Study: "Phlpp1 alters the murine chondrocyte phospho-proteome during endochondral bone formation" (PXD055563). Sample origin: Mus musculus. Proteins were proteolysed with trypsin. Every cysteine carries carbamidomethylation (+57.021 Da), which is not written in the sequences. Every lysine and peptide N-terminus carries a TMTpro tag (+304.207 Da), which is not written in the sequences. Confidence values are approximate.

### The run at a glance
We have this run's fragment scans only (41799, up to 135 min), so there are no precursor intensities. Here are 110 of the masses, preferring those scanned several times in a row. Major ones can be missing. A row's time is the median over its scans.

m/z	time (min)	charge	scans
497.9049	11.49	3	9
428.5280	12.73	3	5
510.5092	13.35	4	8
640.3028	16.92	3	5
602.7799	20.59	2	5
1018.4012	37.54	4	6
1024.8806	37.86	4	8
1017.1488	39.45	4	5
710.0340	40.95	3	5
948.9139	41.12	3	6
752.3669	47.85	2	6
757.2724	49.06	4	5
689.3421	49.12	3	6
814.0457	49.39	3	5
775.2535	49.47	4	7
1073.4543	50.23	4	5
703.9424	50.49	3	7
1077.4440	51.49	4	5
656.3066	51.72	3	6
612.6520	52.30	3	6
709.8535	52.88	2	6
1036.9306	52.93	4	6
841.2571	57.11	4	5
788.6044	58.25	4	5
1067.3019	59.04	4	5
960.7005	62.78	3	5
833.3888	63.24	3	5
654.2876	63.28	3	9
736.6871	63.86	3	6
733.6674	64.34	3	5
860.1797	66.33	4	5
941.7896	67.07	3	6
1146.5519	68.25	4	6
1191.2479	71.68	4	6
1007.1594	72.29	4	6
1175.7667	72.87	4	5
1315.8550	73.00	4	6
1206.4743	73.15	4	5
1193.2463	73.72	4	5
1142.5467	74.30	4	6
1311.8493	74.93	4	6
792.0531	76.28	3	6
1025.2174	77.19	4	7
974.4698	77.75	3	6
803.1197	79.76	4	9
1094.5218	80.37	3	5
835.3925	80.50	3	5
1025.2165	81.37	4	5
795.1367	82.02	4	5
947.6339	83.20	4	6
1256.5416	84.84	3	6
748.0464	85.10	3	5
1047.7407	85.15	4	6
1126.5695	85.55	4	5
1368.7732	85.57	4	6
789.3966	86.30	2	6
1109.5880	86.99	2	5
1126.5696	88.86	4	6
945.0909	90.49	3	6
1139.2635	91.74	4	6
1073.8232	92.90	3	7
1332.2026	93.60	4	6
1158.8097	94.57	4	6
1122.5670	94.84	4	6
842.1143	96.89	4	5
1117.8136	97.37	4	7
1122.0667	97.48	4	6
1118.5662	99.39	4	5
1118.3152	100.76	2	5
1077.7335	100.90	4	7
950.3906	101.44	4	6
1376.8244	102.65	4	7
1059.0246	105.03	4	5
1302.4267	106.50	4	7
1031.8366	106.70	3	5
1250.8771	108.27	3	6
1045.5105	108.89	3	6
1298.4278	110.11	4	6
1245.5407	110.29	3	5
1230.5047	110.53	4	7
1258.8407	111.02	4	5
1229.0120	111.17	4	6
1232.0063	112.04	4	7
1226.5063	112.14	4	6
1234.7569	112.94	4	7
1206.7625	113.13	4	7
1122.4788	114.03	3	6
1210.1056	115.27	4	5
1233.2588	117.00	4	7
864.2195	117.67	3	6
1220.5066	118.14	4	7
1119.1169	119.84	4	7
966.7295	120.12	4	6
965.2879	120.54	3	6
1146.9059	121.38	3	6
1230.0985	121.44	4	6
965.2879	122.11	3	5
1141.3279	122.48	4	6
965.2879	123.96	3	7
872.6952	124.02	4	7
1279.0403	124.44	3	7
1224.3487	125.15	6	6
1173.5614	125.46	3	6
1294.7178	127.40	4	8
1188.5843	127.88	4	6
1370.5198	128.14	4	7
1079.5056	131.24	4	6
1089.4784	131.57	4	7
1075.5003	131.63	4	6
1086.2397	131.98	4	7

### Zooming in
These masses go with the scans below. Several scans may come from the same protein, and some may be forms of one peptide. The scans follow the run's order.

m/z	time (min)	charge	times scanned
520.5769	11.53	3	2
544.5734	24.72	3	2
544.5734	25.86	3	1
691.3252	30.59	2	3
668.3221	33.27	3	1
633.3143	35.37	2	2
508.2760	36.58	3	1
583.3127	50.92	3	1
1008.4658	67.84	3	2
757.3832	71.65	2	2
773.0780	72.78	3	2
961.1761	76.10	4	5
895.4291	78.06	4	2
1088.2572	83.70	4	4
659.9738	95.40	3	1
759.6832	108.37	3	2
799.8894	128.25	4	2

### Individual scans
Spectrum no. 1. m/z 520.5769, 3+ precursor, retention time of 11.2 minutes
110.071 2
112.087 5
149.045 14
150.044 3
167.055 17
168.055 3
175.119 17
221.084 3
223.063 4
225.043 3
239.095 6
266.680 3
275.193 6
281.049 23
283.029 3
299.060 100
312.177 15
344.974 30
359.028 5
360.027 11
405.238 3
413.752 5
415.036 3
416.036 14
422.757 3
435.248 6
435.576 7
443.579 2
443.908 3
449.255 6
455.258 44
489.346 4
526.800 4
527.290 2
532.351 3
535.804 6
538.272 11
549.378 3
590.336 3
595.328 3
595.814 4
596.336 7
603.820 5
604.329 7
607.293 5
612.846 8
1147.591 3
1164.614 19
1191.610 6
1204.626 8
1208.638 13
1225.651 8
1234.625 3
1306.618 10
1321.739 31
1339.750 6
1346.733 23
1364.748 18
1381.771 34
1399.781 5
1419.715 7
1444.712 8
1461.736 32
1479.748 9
Likeliest peptide: ARS(+79.97)RS(+79.97)PEHR (confidence 90%)
Protein: E3 ubiquitin-protein ligase RLIM (Rlim, Q9WTV7)
Assigned peaks:
m/z 175.119: y1
m/z 312.177: y2
m/z 538.272: y4
m/z 607.293: y5-H3PO4
m/z 112.087: immonium R-NH3
m/z 266.680: b2^2+
m/z 532.351: b2
m/z 110.071: immonium H

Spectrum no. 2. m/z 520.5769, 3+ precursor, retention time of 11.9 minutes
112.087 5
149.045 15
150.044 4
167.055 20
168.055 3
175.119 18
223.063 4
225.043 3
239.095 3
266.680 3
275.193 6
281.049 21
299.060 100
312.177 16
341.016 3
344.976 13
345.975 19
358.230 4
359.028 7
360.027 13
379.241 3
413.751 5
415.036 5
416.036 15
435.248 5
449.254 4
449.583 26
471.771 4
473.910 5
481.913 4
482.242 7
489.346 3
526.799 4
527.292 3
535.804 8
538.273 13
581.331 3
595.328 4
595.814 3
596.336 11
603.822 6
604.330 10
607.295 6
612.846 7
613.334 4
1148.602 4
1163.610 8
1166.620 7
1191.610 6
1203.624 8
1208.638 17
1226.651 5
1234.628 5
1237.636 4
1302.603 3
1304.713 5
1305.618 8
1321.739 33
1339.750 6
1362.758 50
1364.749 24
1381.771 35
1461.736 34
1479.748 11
The same precursor as scan 1. The peaks in common include scan 1's b2^2+, y1, y2 and y4.
Likeliest peptide: ARS(+79.97)RS(+79.97)PEHR (confidence 90%)
Protein: E3 ubiquitin-protein ligase RLIM (Rlim, Q9WTV7)
Assigned peaks:
m/z 175.119: y1
m/z 312.177: y2
m/z 538.273: y4
m/z 607.295: y5-H3PO4
m/z 112.087: immonium R-NH3
m/z 379.241: b4-H3PO4^2+
m/z 266.680: b2^2+

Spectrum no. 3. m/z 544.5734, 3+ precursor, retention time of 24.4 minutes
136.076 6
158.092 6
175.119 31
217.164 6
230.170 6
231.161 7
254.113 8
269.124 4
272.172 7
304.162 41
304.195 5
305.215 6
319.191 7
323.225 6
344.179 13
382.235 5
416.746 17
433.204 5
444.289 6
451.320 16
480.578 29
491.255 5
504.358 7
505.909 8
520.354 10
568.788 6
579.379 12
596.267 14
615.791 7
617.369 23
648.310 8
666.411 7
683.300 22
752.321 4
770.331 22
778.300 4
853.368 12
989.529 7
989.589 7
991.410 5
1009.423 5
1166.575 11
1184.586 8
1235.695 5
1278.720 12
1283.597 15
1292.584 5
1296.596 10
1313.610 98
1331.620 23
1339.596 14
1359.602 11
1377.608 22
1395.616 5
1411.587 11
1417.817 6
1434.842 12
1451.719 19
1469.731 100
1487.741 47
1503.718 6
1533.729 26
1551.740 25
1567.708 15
Likeliest peptide: RSS(+79.97)M(+15.99)SSYEER (confidence 50%); or RS(+79.97)SM(+15.99)SSYEER (confidence 40%)
Too few site-determining ions to place the modification firmly.
Protein: Fasciculation and elongation protein zeta-2 (Fez2, Q6TYB5)
Assigned peaks for the first candidate:
m/z 304.162: y2
m/z 175.119: y1
m/z 617.369: b3-H3PO4
m/z 770.331: y6
m/z 683.300: y5
m/z 596.267: y4
m/z 853.368: y7-CH4SO
m/z 520.354: a2
m/z 231.161: b1^2+
m/z 615.791: b8-H3PO4^2+
m/z 136.076: immonium Y
m/z 305.215: cleaved tag
m/z 158.092: y1-NH3
m/z 433.204: y3
m/z 752.321: y6-H2O

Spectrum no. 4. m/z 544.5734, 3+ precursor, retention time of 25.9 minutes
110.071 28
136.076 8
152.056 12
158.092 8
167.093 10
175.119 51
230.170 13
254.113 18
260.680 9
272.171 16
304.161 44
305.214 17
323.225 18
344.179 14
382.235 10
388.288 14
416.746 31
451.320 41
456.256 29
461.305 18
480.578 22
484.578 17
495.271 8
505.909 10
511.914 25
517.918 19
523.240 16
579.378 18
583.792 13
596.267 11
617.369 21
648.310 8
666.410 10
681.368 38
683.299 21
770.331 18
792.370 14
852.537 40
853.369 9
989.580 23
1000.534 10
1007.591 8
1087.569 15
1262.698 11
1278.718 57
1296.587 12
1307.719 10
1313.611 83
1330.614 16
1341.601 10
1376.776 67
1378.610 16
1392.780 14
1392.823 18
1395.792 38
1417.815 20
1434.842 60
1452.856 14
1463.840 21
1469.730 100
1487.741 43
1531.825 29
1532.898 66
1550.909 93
Likeliest peptide: RS(+79.97)SM(+15.99)SSYEER (confidence 45%); or RSS(+79.97)M(+15.99)SSYEER (confidence 40%)
Too few site-determining ions to place the modification firmly.
Protein: Fasciculation and elongation protein zeta-2 (Fez2, Q6TYB5)
Assigned peaks for the first candidate:
m/z 175.119: y1
m/z 304.161: y2
m/z 511.914: prec-H3PO4^3+
m/z 617.369: b3-H3PO4
m/z 683.299: y5
m/z 770.331: y6
m/z 305.214: cleaved tag
m/z 523.240: prec-CH4SO^3+
m/z 596.267: y4
m/z 853.369: y7-CH4SO
m/z 158.092: y1-NH3
m/z 136.076: immonium Y

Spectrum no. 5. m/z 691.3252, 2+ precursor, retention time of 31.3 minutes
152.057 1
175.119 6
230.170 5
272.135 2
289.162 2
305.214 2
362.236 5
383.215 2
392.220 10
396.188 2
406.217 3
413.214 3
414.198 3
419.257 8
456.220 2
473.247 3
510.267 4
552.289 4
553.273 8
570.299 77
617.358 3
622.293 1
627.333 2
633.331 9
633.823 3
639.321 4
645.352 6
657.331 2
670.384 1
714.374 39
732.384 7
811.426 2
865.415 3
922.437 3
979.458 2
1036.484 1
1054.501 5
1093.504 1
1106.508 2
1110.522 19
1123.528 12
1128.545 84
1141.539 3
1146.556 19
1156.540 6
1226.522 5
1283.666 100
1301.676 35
Likeliest peptide: GGPES(+79.97)PPSNR (confidence 99%)
Protein: Rho GTPase-activating protein SYDE1 (Syde1, Q9DBZ9)
Assigned peaks:
m/z 570.299: y5
m/z 714.374: b5-H3PO4
m/z 553.273: y5-NH3
m/z 419.257: b2
m/z 645.352: b4
m/z 175.119: y1
m/z 362.236: b1
m/z 639.321: y6-H3PO4
m/z 552.289: y5-H2O
m/z 922.437: y9-H3PO4
m/z 473.247: y4
m/z 617.358: a4
m/z 865.415: y8-H3PO4
m/z 456.220: y4-NH3
m/z 305.214: cleaved tag
m/z 811.426: b6-H3PO4
m/z 272.135: y2-NH3
m/z 289.162: y2
m/z 396.188: int PPSN

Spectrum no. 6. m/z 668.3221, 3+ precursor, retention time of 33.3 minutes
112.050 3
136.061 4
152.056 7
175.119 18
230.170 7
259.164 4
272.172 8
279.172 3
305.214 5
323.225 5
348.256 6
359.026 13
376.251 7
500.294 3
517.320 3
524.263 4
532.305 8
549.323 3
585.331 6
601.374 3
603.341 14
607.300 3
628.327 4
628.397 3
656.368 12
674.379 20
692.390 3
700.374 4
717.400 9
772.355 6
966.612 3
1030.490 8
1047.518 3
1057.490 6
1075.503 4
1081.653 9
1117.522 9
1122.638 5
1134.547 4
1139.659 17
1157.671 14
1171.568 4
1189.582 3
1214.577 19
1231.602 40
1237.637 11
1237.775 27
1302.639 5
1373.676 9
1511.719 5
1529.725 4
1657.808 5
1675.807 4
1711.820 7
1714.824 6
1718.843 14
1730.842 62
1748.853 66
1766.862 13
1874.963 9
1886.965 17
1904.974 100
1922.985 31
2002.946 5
Likeliest peptide: ASS(+79.97)AAPSGSGEAESVRR (confidence 70%); or AS(+79.97)SAAPSGSGEAESVRR (confidence 30%)
Too few site-determining ions to place the modification firmly.
Protein: Pantothenate kinase 2, mitochondrial (Pank2, Q7M753)
Assigned peaks for the first candidate:
m/z 1231.602: y12
m/z 674.379: b5-H3PO4
m/z 1214.577: y12-NH3
m/z 175.119: y1
m/z 603.341: b4-H3PO4
m/z 717.400: y6
m/z 1373.676: y14
m/z 1117.522: y11-NH3
m/z 1030.490: y10-NH3
m/z 532.305: b3-H3PO4
m/z 376.251: b1
m/z 348.256: a1
m/z 772.355: b5
m/z 2002.946: prec
m/z 1302.639: y13
m/z 305.214: cleaved tag
m/z 1134.547: y11
m/z 700.374: y6-NH3
m/z 259.164: y4^2+
m/z 1529.725: y16-H3PO4
m/z 524.263: y10^2+
m/z 1047.518: y10
m/z 517.320: y4
m/z 607.300: y12-H2O^2+
m/z 500.294: y4-NH3

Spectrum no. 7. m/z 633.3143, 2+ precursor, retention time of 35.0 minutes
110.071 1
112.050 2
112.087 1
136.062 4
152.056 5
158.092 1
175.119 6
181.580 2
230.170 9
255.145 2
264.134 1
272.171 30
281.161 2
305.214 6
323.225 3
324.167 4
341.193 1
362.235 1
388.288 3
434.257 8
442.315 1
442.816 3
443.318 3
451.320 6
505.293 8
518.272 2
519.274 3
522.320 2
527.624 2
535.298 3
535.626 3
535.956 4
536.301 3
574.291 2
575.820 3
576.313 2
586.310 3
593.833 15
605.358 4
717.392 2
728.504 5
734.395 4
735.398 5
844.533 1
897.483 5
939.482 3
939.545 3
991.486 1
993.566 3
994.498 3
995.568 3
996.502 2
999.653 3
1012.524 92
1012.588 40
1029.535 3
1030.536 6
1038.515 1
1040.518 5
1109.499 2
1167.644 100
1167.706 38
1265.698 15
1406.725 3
Likeliest peptide: EAQPPS(+79.97)PR (confidence 90%)
Protein: Ubiquitin carboxyl-terminal hydrolase 20 (Usp20, Q8C6M1)
Assigned peaks:
m/z 272.171: y2
m/z 505.293: b2
m/z 434.257: b1
m/z 175.119: y1
m/z 305.214: cleaved tag
m/z 605.358: a3
m/z 734.395: y7-H3PO4
m/z 535.298: y5-H3PO4
m/z 255.145: y2-NH3
m/z 112.087: immonium R-NH3
m/z 341.193: y3-H3PO4
m/z 158.092: y1-NH3

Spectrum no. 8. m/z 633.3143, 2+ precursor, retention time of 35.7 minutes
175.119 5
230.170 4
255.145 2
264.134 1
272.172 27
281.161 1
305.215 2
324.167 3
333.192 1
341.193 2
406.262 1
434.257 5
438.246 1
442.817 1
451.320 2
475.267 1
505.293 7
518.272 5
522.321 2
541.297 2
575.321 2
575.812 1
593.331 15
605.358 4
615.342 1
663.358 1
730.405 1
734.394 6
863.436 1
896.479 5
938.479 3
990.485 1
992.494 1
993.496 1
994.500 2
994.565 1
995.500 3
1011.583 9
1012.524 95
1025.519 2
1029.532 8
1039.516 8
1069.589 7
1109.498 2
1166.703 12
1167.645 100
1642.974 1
The same precursor as scan 7. Shared peaks include scan 7's b1, b2, y1 and y2.
Likeliest peptide: EAQPPS(+79.97)PR (confidence 99%)
Protein: Ubiquitin carboxyl-terminal hydrolase 20 (Usp20, Q8C6M1)
Assigned peaks:
m/z 272.172: y2
m/z 505.293: b2
m/z 734.394: y7-H3PO4
m/z 434.257: b1
m/z 896.479: b6-H3PO4
m/z 175.119: y1
m/z 605.358: a3
m/z 305.215: cleaved tag
m/z 255.145: y2-NH3
m/z 341.193: y3-H3PO4
m/z 730.405: b4
m/z 615.342: b3-H2O
m/z 438.246: y4-H3PO4
m/z 406.262: a1
m/z 663.358: y6-H3PO4

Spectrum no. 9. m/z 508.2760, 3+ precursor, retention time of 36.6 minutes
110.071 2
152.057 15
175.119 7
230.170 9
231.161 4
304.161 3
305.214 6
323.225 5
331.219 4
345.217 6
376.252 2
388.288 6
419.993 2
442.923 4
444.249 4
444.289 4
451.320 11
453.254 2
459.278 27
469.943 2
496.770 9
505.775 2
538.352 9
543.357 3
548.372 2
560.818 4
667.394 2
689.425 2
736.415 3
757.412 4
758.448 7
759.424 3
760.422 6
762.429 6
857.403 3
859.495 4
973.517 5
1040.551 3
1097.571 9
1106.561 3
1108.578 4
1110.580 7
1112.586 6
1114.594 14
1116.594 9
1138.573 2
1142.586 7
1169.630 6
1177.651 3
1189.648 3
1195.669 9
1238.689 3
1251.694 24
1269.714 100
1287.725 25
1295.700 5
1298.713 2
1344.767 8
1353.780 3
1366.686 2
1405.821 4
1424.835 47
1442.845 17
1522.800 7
Likeliest peptide: RVES(+79.97)ESK (confidence 50%)
Protein: Chromodomain-helicase-DNA-binding protein 9 (Chd9, Q8BYH8), if the peptide is right
Assigned peaks:
m/z 451.320: y1
m/z 538.352: y2
m/z 758.448: b4-H3PO4
m/z 305.214: cleaved tag
m/z 345.217: b3^2+
m/z 444.249: b5-H3PO4^2+
m/z 231.161: b1^2+
m/z 736.415: y4-H3PO4
m/z 543.357: b2-NH3
m/z 667.394: y3
m/z 689.425: b3

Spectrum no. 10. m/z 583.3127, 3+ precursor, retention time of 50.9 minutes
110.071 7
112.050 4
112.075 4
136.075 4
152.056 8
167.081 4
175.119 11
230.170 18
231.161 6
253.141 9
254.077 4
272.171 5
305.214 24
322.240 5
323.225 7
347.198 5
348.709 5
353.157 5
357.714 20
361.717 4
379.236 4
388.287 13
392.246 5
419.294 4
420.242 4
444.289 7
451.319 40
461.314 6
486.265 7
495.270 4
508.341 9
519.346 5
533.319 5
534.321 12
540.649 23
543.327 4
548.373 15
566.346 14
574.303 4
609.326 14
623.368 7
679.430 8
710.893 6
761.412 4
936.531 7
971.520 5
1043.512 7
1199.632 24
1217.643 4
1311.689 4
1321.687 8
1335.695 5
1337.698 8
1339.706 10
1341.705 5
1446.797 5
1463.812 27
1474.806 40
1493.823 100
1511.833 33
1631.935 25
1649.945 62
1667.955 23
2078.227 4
Likeliest peptide: RPSS(+79.97)AGELDK (confidence 75%); or RPS(+79.97)SAGELDK (confidence 25%)
Too few site-determining ions to place the modification firmly.
Protein: Death-inducer obliterator 1 (Dido1, Q8C9B9)
Assigned peaks for the first candidate:
m/z 451.319: y1
m/z 305.214: cleaved tag
m/z 1199.632: b9-H3PO4
m/z 357.714: b4-H3PO4^2+
m/z 566.346: y2
m/z 679.430: y3
m/z 486.265: b7-H3PO4^2+
m/z 936.531: y6
m/z 231.161: b1^2+
m/z 461.314: b1
m/z 971.520: b7-H3PO4

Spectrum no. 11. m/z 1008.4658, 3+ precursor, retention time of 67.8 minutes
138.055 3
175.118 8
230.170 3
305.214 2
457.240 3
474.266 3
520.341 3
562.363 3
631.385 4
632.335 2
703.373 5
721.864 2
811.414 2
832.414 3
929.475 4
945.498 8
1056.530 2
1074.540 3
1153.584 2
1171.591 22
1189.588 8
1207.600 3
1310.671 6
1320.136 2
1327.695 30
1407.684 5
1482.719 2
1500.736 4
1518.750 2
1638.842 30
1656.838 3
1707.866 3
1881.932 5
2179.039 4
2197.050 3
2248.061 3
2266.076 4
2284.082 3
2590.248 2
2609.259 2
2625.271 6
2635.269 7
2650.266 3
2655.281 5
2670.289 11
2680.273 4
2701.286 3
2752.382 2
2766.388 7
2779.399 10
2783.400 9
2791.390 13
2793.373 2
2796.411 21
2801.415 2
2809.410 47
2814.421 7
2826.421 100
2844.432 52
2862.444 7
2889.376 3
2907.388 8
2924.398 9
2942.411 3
Likeliest peptide: TRS(+79.97)WESSS(+79.97)PVDRPELEAASPTTR (confidence 60%); or T(+79.97)RSWESSS(+79.97)PVDRPELEAASPTTR (confidence 25%)
Too few site-determining ions to place the modification firmly.
Protein: Zinc finger C3HC-type protein 1 (Zc3hc1, Q80YV2)
Assigned peaks for the first candidate:
m/z 1638.842: y15
m/z 1327.695: y12
m/z 1171.591: y11
m/z 945.498: y9
m/z 175.118: y1
m/z 1310.671: y12-NH3
m/z 703.373: y7
m/z 1881.932: y18-H3PO4
m/z 631.385: b3-H3PO4
m/z 457.240: y4-NH3
m/z 474.266: y4
m/z 2197.050: y20-H3PO4
m/z 1707.866: y16-H3PO4
m/z 562.363: b2
m/z 832.414: y8
m/z 1074.540: y10
m/z 811.414: y15-NH3^2+
m/z 721.864: y13^2+
m/z 1153.584: y11-H2O
m/z 1056.530: y10-H2O
m/z 305.214: cleaved tag
m/z 632.335: y6

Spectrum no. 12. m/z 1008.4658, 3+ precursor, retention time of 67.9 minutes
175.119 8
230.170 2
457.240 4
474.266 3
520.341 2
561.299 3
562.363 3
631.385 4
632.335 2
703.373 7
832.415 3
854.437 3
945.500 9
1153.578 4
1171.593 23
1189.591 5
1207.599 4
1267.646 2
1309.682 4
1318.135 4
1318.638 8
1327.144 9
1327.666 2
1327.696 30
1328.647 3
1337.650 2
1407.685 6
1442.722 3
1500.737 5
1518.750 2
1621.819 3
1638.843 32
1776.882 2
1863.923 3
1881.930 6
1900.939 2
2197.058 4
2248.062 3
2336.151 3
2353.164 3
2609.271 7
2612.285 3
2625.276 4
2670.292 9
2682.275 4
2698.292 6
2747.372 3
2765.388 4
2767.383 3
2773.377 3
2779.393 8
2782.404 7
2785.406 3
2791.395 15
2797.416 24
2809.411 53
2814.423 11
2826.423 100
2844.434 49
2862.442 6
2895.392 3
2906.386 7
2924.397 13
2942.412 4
Likeliest peptide: TRS(+79.97)WESSS(+79.97)PVDRPELEAASPTTR (confidence 80%); or T(+79.97)RSWESSS(+79.97)PVDRPELEAASPTTR (confidence 5%); or TRSWESS(+79.97)S(+79.97)PVDRPELEAASPTTR (confidence 5%)
Too few site-determining ions to place the modification firmly.
Protein: Zinc finger C3HC-type protein 1 (Zc3hc1, Q80YV2)
Assigned peaks for the first candidate:
m/z 1638.843: y15
m/z 1327.696: y12
m/z 1171.593: y11
m/z 945.500: y9
m/z 175.119: y1
m/z 703.373: y7
m/z 1881.930: y18-H3PO4
m/z 1309.682: y12-H2O
m/z 2197.058: y20-H3PO4
m/z 631.385: b3-H3PO4
m/z 1153.578: y11-H2O
m/z 457.240: y4-NH3
m/z 562.363: b2
m/z 1621.819: y15-NH3
m/z 832.415: y8
m/z 854.437: y16-H3PO4^2+
m/z 474.266: y4
m/z 1442.722: y13
m/z 561.299: y5
m/z 632.335: y6

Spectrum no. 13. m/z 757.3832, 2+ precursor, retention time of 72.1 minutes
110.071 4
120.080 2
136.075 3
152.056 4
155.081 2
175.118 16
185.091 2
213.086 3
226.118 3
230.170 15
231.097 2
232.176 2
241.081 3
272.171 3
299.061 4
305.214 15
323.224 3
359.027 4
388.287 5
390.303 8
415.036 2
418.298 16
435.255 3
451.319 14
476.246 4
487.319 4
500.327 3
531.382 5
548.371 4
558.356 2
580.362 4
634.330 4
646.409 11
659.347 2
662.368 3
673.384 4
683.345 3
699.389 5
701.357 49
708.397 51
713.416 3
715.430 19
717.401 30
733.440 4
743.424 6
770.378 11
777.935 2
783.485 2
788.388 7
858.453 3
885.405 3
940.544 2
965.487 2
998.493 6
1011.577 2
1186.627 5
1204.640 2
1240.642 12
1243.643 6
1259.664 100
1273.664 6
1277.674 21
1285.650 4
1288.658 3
Likeliest peptide: LLDS(+79.97)PGAATER (confidence 99%)
Protein: Chromodomain-helicase-DNA-binding protein 9 (Chd9, Q8BYH8)
Assigned peaks:
m/z 708.397: prec-H3PO4^2+
m/z 701.357: y7
m/z 715.430: b4-H3PO4
m/z 175.118: y1
m/z 418.298: b1
m/z 305.214: cleaved tag
m/z 646.409: b3
m/z 770.378: y8-H3PO4
m/z 390.303: a1
m/z 998.493: y10-H3PO4
m/z 531.382: b2
m/z 476.246: y4
m/z 885.405: y9-H3PO4
m/z 226.118: int PGA
m/z 683.345: y7-H2O
m/z 1011.577: b8-H3PO4
m/z 940.544: b7-H3PO4

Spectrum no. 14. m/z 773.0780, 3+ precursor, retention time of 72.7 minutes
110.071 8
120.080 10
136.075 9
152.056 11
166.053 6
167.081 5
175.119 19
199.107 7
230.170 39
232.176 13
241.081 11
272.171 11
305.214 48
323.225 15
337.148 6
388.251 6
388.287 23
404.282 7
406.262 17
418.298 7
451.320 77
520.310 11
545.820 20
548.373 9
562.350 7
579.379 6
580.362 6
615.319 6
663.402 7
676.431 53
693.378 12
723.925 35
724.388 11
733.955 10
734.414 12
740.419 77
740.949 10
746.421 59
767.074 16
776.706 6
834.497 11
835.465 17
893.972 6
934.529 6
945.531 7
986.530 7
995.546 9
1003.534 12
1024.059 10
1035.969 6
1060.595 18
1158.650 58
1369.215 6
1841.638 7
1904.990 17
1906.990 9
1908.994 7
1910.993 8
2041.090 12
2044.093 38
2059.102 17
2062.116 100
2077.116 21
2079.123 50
Likeliest peptide: TWGSVVRS(+79.97)PEGTPQK (confidence 99%)
Protein: Zinc finger C3HC-type protein 1 (Zc3hc1, Q80YV2)
Assigned peaks:
m/z 740.419: prec-H3PO4^3+
m/z 451.320: y1
m/z 676.431: y3
m/z 305.214: cleaved tag
m/z 545.820: b7^2+
m/z 1060.595: y7
m/z 406.262: b1
m/z 835.465: b5
m/z 767.074: prec-H2O^3+
m/z 693.378: b10-H3PO4^2+
m/z 834.497: y5
m/z 562.350: y2-NH3
m/z 945.531: y6-H2O
m/z 934.529: b6
m/z 579.379: y2

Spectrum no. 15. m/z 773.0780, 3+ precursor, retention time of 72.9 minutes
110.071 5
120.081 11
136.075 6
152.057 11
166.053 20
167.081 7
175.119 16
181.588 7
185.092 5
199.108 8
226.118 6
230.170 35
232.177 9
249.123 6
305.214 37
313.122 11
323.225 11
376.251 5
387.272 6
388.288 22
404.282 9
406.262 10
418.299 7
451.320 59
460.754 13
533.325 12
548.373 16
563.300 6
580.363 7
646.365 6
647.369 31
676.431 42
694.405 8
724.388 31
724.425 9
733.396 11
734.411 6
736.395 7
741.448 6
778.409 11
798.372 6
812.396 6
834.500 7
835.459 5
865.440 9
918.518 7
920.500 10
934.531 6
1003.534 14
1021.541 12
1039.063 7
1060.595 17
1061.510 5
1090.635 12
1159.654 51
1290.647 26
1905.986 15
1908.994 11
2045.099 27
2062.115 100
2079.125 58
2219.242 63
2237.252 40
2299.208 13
The same precursor as scan 14 and at about the same time. The peaks in common include scan 14's b1, b5, b6, y1, y3, y5 and y7.
Likeliest peptide: TWGSVVRS(+79.97)PEGTPQK (confidence 99%)
Protein: Zinc finger C3HC-type protein 1 (Zc3hc1, Q80YV2)
Assigned peaks:
m/z 451.320: y1
m/z 1159.654: b8-H3PO4
m/z 676.431: y3
m/z 305.214: cleaved tag
m/z 1060.595: y7
m/z 1090.635: b7
m/z 406.262: b1
m/z 736.395: b4
m/z 834.500: y5
m/z 934.531: b6
m/z 812.396: b12-H2O^2+
m/z 835.459: b5

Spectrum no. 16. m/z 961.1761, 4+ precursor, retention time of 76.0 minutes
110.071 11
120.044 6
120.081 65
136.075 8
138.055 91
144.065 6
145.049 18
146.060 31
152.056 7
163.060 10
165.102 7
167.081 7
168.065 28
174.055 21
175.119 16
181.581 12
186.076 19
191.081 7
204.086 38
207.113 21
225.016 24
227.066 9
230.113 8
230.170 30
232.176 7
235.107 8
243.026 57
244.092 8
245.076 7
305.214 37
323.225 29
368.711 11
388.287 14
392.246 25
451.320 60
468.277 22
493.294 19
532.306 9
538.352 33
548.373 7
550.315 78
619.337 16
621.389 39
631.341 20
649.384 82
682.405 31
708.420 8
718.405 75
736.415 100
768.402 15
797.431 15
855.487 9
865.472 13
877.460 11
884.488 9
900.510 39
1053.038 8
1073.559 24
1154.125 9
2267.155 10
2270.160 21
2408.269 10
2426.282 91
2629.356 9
Likeliest peptide: unknown

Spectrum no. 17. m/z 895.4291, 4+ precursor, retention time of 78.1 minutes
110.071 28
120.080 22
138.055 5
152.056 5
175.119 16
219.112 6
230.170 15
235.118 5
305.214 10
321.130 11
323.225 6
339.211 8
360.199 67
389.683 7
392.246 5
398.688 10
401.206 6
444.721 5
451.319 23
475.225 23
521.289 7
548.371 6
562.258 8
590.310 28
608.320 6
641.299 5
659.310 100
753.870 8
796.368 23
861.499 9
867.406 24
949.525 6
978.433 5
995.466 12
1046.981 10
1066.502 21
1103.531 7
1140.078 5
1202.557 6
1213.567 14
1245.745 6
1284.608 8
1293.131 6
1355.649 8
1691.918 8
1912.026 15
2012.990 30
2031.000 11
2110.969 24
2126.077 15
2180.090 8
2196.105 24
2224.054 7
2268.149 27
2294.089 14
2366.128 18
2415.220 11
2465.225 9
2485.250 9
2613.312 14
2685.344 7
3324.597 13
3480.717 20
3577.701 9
Likeliest peptide: SESPNS(+79.97)QADVGRPLSGSGIAAFAQAHPSN(+0.98)GQR (confidence 90%)
Protein: Serine/threonine-protein kinase LATS1 (Lats1, Q8BYR2)
Assigned peaks:
m/z 659.310: y6
m/z 360.199: y3
m/z 2012.990: b18-H3PO4
m/z 590.310: b3-H2O
m/z 110.071: immonium H
m/z 2268.149: b21-H3PO4
m/z 867.406: y8
m/z 2110.969: b18
m/z 796.368: y7
m/z 475.225: y4
m/z 120.080: immonium F
m/z 1066.502: y10
m/z 2366.128: b21
m/z 175.119: y1
m/z 2126.077: b19-H3PO4
m/z 1213.567: y11
m/z 995.466: y9
m/z 2415.220: b22-H3PO4
m/z 398.688: y7^2+
m/z 305.214: cleaved tag
m/z 1046.981: b18-H2O^2+
m/z 2465.225: y25
m/z 562.258: y5
m/z 1284.608: y12
m/z 1355.649: y13
m/z 2180.090: y22
m/z 2224.054: b19
m/z 521.289: b2
m/z 1103.531: b19-H2O^2+
m/z 2685.344: b25-H3PO4
m/z 389.683: y7-H2O^2+
m/z 608.320: b3
m/z 1202.557: b9-H3PO4
m/z 219.112: int AF
m/z 641.299: y6-H2O
m/z 392.246: b1
m/z 978.433: y9-NH3
m/z 1140.078: y23^2+
m/z 235.118: int HP

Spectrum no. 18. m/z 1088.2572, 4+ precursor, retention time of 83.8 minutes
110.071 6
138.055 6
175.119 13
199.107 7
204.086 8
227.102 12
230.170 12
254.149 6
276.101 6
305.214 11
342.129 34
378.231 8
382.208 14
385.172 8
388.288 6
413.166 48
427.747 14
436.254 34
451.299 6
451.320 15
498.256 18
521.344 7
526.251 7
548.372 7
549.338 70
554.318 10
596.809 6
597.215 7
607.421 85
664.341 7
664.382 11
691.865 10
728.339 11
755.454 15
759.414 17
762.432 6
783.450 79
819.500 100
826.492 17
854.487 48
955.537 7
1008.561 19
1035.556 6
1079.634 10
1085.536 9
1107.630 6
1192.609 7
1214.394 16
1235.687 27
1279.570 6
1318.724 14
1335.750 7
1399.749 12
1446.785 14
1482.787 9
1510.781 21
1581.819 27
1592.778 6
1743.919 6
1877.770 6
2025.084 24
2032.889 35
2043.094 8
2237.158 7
Likeliest peptide: MLPHAPGVQM(+15.99)QAIPEDAIPEES(+79.97)GDEDEEDPDKR (confidence 99%)
Protein: Histone deacetylase 1 (Hdac1, O09106)
Assigned peaks:
m/z 819.500: y4
m/z 607.421: y2
m/z 783.450: b4
m/z 549.338: b2
m/z 413.166: int PEDA
m/z 854.487: b5
m/z 2032.889: y15-H3PO4
m/z 436.254: b1
m/z 342.129: int PED
m/z 1581.819: b12
m/z 1235.687: b9
m/z 1510.781: b11
m/z 1008.561: b7
m/z 826.492: a5
m/z 755.454: a4
m/z 1446.785: b11-CH4SO
m/z 427.747: b5^2+
m/z 382.208: int PGVQ
m/z 1318.724: b10-CH4SO
m/z 175.119: y1
m/z 227.102: int PE
m/z 305.214: cleaved tag
m/z 691.865: b10^2+
m/z 1079.634: a8
m/z 554.318: b8^2+
m/z 1482.787: a11
m/z 521.344: a2
m/z 1192.609: y7
m/z 199.107: int PE-CO
m/z 526.251: int PEDAI
m/z 276.101: int QM(+15.99)
m/z 110.071: immonium H
m/z 254.149: int PGV
m/z 596.809: y7^2+
m/z 1279.570: y20-H3PO4^2+
m/z 1107.630: b8

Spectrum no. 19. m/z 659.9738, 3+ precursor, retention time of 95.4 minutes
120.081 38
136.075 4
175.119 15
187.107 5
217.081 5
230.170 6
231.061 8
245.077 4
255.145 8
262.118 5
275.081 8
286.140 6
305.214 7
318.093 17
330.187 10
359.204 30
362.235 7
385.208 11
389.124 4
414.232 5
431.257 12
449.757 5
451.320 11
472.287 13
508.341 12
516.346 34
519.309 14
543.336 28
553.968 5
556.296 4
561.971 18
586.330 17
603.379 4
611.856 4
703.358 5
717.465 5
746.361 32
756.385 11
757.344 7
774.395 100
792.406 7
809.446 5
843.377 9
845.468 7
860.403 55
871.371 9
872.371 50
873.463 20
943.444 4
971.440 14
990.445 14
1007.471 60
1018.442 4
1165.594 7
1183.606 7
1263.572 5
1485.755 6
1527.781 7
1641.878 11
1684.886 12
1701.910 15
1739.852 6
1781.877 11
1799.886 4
Likeliest peptide: GS(+79.97)IDDVFNCNLSPR (confidence 99%)
Protein: Mesenteric estrogen-dependent adipogenesis protein (Medag, Q14BA6)
Assigned peaks:
m/z 774.395: b5-H3PO4
m/z 1007.471: y8
m/z 860.403: y7
m/z 872.371: b5
m/z 120.081: immonium F
m/z 746.361: y6
m/z 359.204: y3
m/z 873.463: b6-H3PO4
m/z 586.330: y5
m/z 175.119: y1
m/z 990.445: y8-NH3
m/z 971.440: b6
m/z 472.287: y4
m/z 431.257: b2-H3PO4
m/z 843.377: y7-NH3
m/z 255.145: y2-NH3
m/z 275.081: int NC
m/z 231.061: int DD
m/z 305.214: cleaved tag
m/z 757.344: b4
m/z 362.235: b1
m/z 262.118: int FN
m/z 389.124: int NCN
m/z 943.444: a6

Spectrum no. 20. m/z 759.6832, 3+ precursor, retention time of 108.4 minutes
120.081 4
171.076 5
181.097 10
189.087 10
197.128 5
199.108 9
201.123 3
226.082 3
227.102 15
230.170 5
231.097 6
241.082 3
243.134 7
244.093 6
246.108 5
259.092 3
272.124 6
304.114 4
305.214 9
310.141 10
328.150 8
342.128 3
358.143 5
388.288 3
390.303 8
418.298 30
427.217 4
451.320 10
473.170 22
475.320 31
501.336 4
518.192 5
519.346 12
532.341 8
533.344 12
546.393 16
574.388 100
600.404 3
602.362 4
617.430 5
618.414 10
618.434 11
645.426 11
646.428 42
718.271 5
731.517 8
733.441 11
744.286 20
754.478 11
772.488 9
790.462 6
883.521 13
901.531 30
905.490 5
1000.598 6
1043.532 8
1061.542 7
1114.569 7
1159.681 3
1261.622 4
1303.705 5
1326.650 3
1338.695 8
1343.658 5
Likeliest peptide: LGVPTEVSTDIPEMDTS(+79.97)T isolated at M+1 (confidence 40%); or LGVPTEVSTDIPEMDT(+79.97)ST isolated at M+1 (confidence 20%)
Too few site-determining ions to place the modification firmly.
Protein: Zinc finger protein 593 (Znf593, Q9DB42), if the peptide is right
Assigned peaks for the first candidate:
m/z 574.388: b3
m/z 475.320: b2
m/z 418.298: b1
m/z 901.531: b6
m/z 473.170: int PEMD
m/z 546.393: a3
m/z 227.102: int PE
m/z 883.521: b6-H2O
m/z 754.478: b5-H2O
m/z 181.097: int PT-H2O
m/z 310.141: int PTE-H2O
m/z 189.087: y2-H3PO4
m/z 772.488: b5
m/z 199.108: int PT
m/z 305.214: cleaved tag
m/z 390.303: a1
m/z 328.150: int PTE
m/z 231.097: int TE
m/z 1000.598: b7
m/z 1303.705: b10
m/z 358.143: int PEM
m/z 197.128: int VP
m/z 427.217: int VPTE
m/z 304.114: int STD

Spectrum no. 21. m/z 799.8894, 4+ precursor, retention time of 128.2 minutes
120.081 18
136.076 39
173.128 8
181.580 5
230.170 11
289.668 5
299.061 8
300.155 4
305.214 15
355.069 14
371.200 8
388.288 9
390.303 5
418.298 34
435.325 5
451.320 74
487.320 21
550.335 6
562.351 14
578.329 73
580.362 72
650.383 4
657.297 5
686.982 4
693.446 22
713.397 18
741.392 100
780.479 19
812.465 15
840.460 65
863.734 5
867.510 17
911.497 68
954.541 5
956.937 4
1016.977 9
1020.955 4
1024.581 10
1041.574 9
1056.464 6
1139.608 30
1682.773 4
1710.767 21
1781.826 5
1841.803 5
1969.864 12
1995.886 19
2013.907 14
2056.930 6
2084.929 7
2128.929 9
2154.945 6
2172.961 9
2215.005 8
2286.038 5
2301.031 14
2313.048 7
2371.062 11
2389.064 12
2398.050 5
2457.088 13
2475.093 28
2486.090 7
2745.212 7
Likeliest peptide: LCYVALGFEQEM(+15.99)AT(+79.97)AASSSSLEK (confidence 90%); or LCYVALGFEQEM(+15.99)ATAAS(+79.97)SSSLEK (confidence 5%)
Too few site-determining ions to place the modification firmly.
Protein: a variant or close relative of Actin, cytoplasmic 2 (Actg1, P63260)
Assigned peaks for the first candidate:
m/z 741.392: b3
m/z 451.320: y1
m/z 578.329: b2
m/z 580.362: y2
m/z 911.497: b5
m/z 840.460: b4
m/z 136.076: immonium Y
m/z 418.298: b1
m/z 693.446: y3
m/z 780.479: y4
m/z 1995.886: b14-H2O
m/z 120.081: immonium F
m/z 713.397: a3
m/z 867.510: y5
m/z 305.214: cleaved tag
m/z 812.465: a4
m/z 2013.907: b14
m/z 562.351: y2-H2O
m/z 1024.581: b6
m/z 1041.574: y7
m/z 2172.961: y17
m/z 2084.929: b15
m/z 2486.090: b20-H2O
m/z 2154.945: y17-H2O
m/z 2056.930: a15
m/z 550.335: a2
m/z 390.303: a1
m/z 954.541: y6
m/z 2286.038: y18

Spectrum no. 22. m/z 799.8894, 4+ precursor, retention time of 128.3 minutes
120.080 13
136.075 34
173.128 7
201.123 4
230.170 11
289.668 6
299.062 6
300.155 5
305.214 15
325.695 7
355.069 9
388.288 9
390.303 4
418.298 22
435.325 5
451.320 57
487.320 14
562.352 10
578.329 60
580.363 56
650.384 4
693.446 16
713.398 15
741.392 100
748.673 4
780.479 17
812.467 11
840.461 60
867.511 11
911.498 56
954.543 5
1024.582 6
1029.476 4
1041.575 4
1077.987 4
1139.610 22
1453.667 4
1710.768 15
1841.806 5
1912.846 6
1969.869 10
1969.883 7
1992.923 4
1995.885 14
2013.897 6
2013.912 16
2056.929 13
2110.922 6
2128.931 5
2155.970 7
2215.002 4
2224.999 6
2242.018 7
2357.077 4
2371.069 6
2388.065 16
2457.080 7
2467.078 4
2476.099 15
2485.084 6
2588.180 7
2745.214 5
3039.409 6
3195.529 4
The same precursor as scan 21 and at about the same time. The peaks in common include that scan's b14, y1, y2, y3, y4, y5, y6 and y7.
Likeliest peptide: LCYVALGFEQEM(+15.99)AT(+79.97)AASSSSLEK (confidence 90%); or LCYVALGFEQEM(+15.99)ATAAS(+79.97)SSSLEK (confidence 10%)
Too few site-determining ions to place the modification firmly.
Protein: a variant or close relative of Actin, cytoplasmic 2 (Actg1, P63260)
Assigned peaks for the first candidate:
m/z 741.392: b3
m/z 578.329: b2
m/z 840.461: b4
m/z 451.320: y1
m/z 580.363: y2
m/z 911.498: b5
m/z 136.075: immonium Y
m/z 418.298: b1
m/z 780.479: y4
m/z 693.446: y3
m/z 713.398: a3
m/z 305.214: cleaved tag
m/z 1995.885: b14-H2O
m/z 120.080: immonium F
m/z 867.511: y5
m/z 812.467: a4
m/z 562.352: y2-H2O
m/z 2155.970: b16
m/z 173.128: int SL-CO
m/z 2013.897: b14
m/z 2224.999: b17-H2O
m/z 1024.582: b6
m/z 954.543: y6
m/z 2357.077: y19
m/z 1077.987: y17-H2O^2+
m/z 390.303: a1
m/z 201.123: int SL
m/z 1041.575: y7

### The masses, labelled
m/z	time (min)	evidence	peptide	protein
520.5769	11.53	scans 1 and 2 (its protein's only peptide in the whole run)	ARS(+79.97)RS(+79.97)PEHR	Rlim (rests on one peptide)
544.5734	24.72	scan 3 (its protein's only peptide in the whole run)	RSS(+79.97)M(+15.99)SSYEER (site uncertain)	Fez2 (rests on one peptide)
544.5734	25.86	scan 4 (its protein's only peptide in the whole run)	RS(+79.97)SM(+15.99)SSYEER (site uncertain)	Fez2 (rests on one peptide)
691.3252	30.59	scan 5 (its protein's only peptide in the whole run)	GGPES(+79.97)PPSNR	Syde1 (rests on one peptide)
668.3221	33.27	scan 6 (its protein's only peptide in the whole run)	ASS(+79.97)AAPSGSGEAESVRR (site uncertain)	Pank2 (rests on one peptide)
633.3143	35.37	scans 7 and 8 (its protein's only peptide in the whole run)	EAQPPS(+79.97)PR	Usp20 (rests on one peptide)
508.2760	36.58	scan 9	RVES(+79.97)ESK (uncertain)	Chd9, if the peptide is right
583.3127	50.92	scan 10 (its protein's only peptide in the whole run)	RPSS(+79.97)AGELDK (site uncertain)	Dido1 (rests on one peptide)
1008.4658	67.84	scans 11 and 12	TRS(+79.97)WESSS(+79.97)PVDRPELEAASPTTR (site uncertain)	Zc3hc1
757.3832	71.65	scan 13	LLDS(+79.97)PGAATER	Chd9
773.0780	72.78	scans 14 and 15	TWGSVVRS(+79.97)PEGTPQK	Zc3hc1
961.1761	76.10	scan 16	unlabelled	-
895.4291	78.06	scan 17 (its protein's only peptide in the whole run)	SESPNS(+79.97)QADVGRPLSGSGIAAFAQAHPSN(+0.98)GQR	Lats1 (rests on one peptide)
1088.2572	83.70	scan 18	MLPHAPGVQM(+15.99)QAIPEDAIPEES(+79.97)GDEDEEDPDKR	Hdac1
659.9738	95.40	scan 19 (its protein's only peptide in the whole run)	GS(+79.97)IDDVFNCNLSPR	Medag (rests on one peptide)
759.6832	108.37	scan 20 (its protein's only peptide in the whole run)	LGVPTEVSTDIPEMDTS(+79.97)T isolated at M+1 (only a guess)	Znf593, if the peptide is right (rests on one peptide)
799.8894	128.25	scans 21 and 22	LCYVALGFEQEM(+15.99)AT(+79.97)AASSSSLEK (site uncertain)	a variant or close relative of Actg1

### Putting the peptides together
- Scans 11, 12, 14 and 15: 2 peptides of Zinc finger C3HC-type protein 1 (Zc3hc1, Q80YV2). These scans cover residues 17-31 and 351-373 of its 501 residues.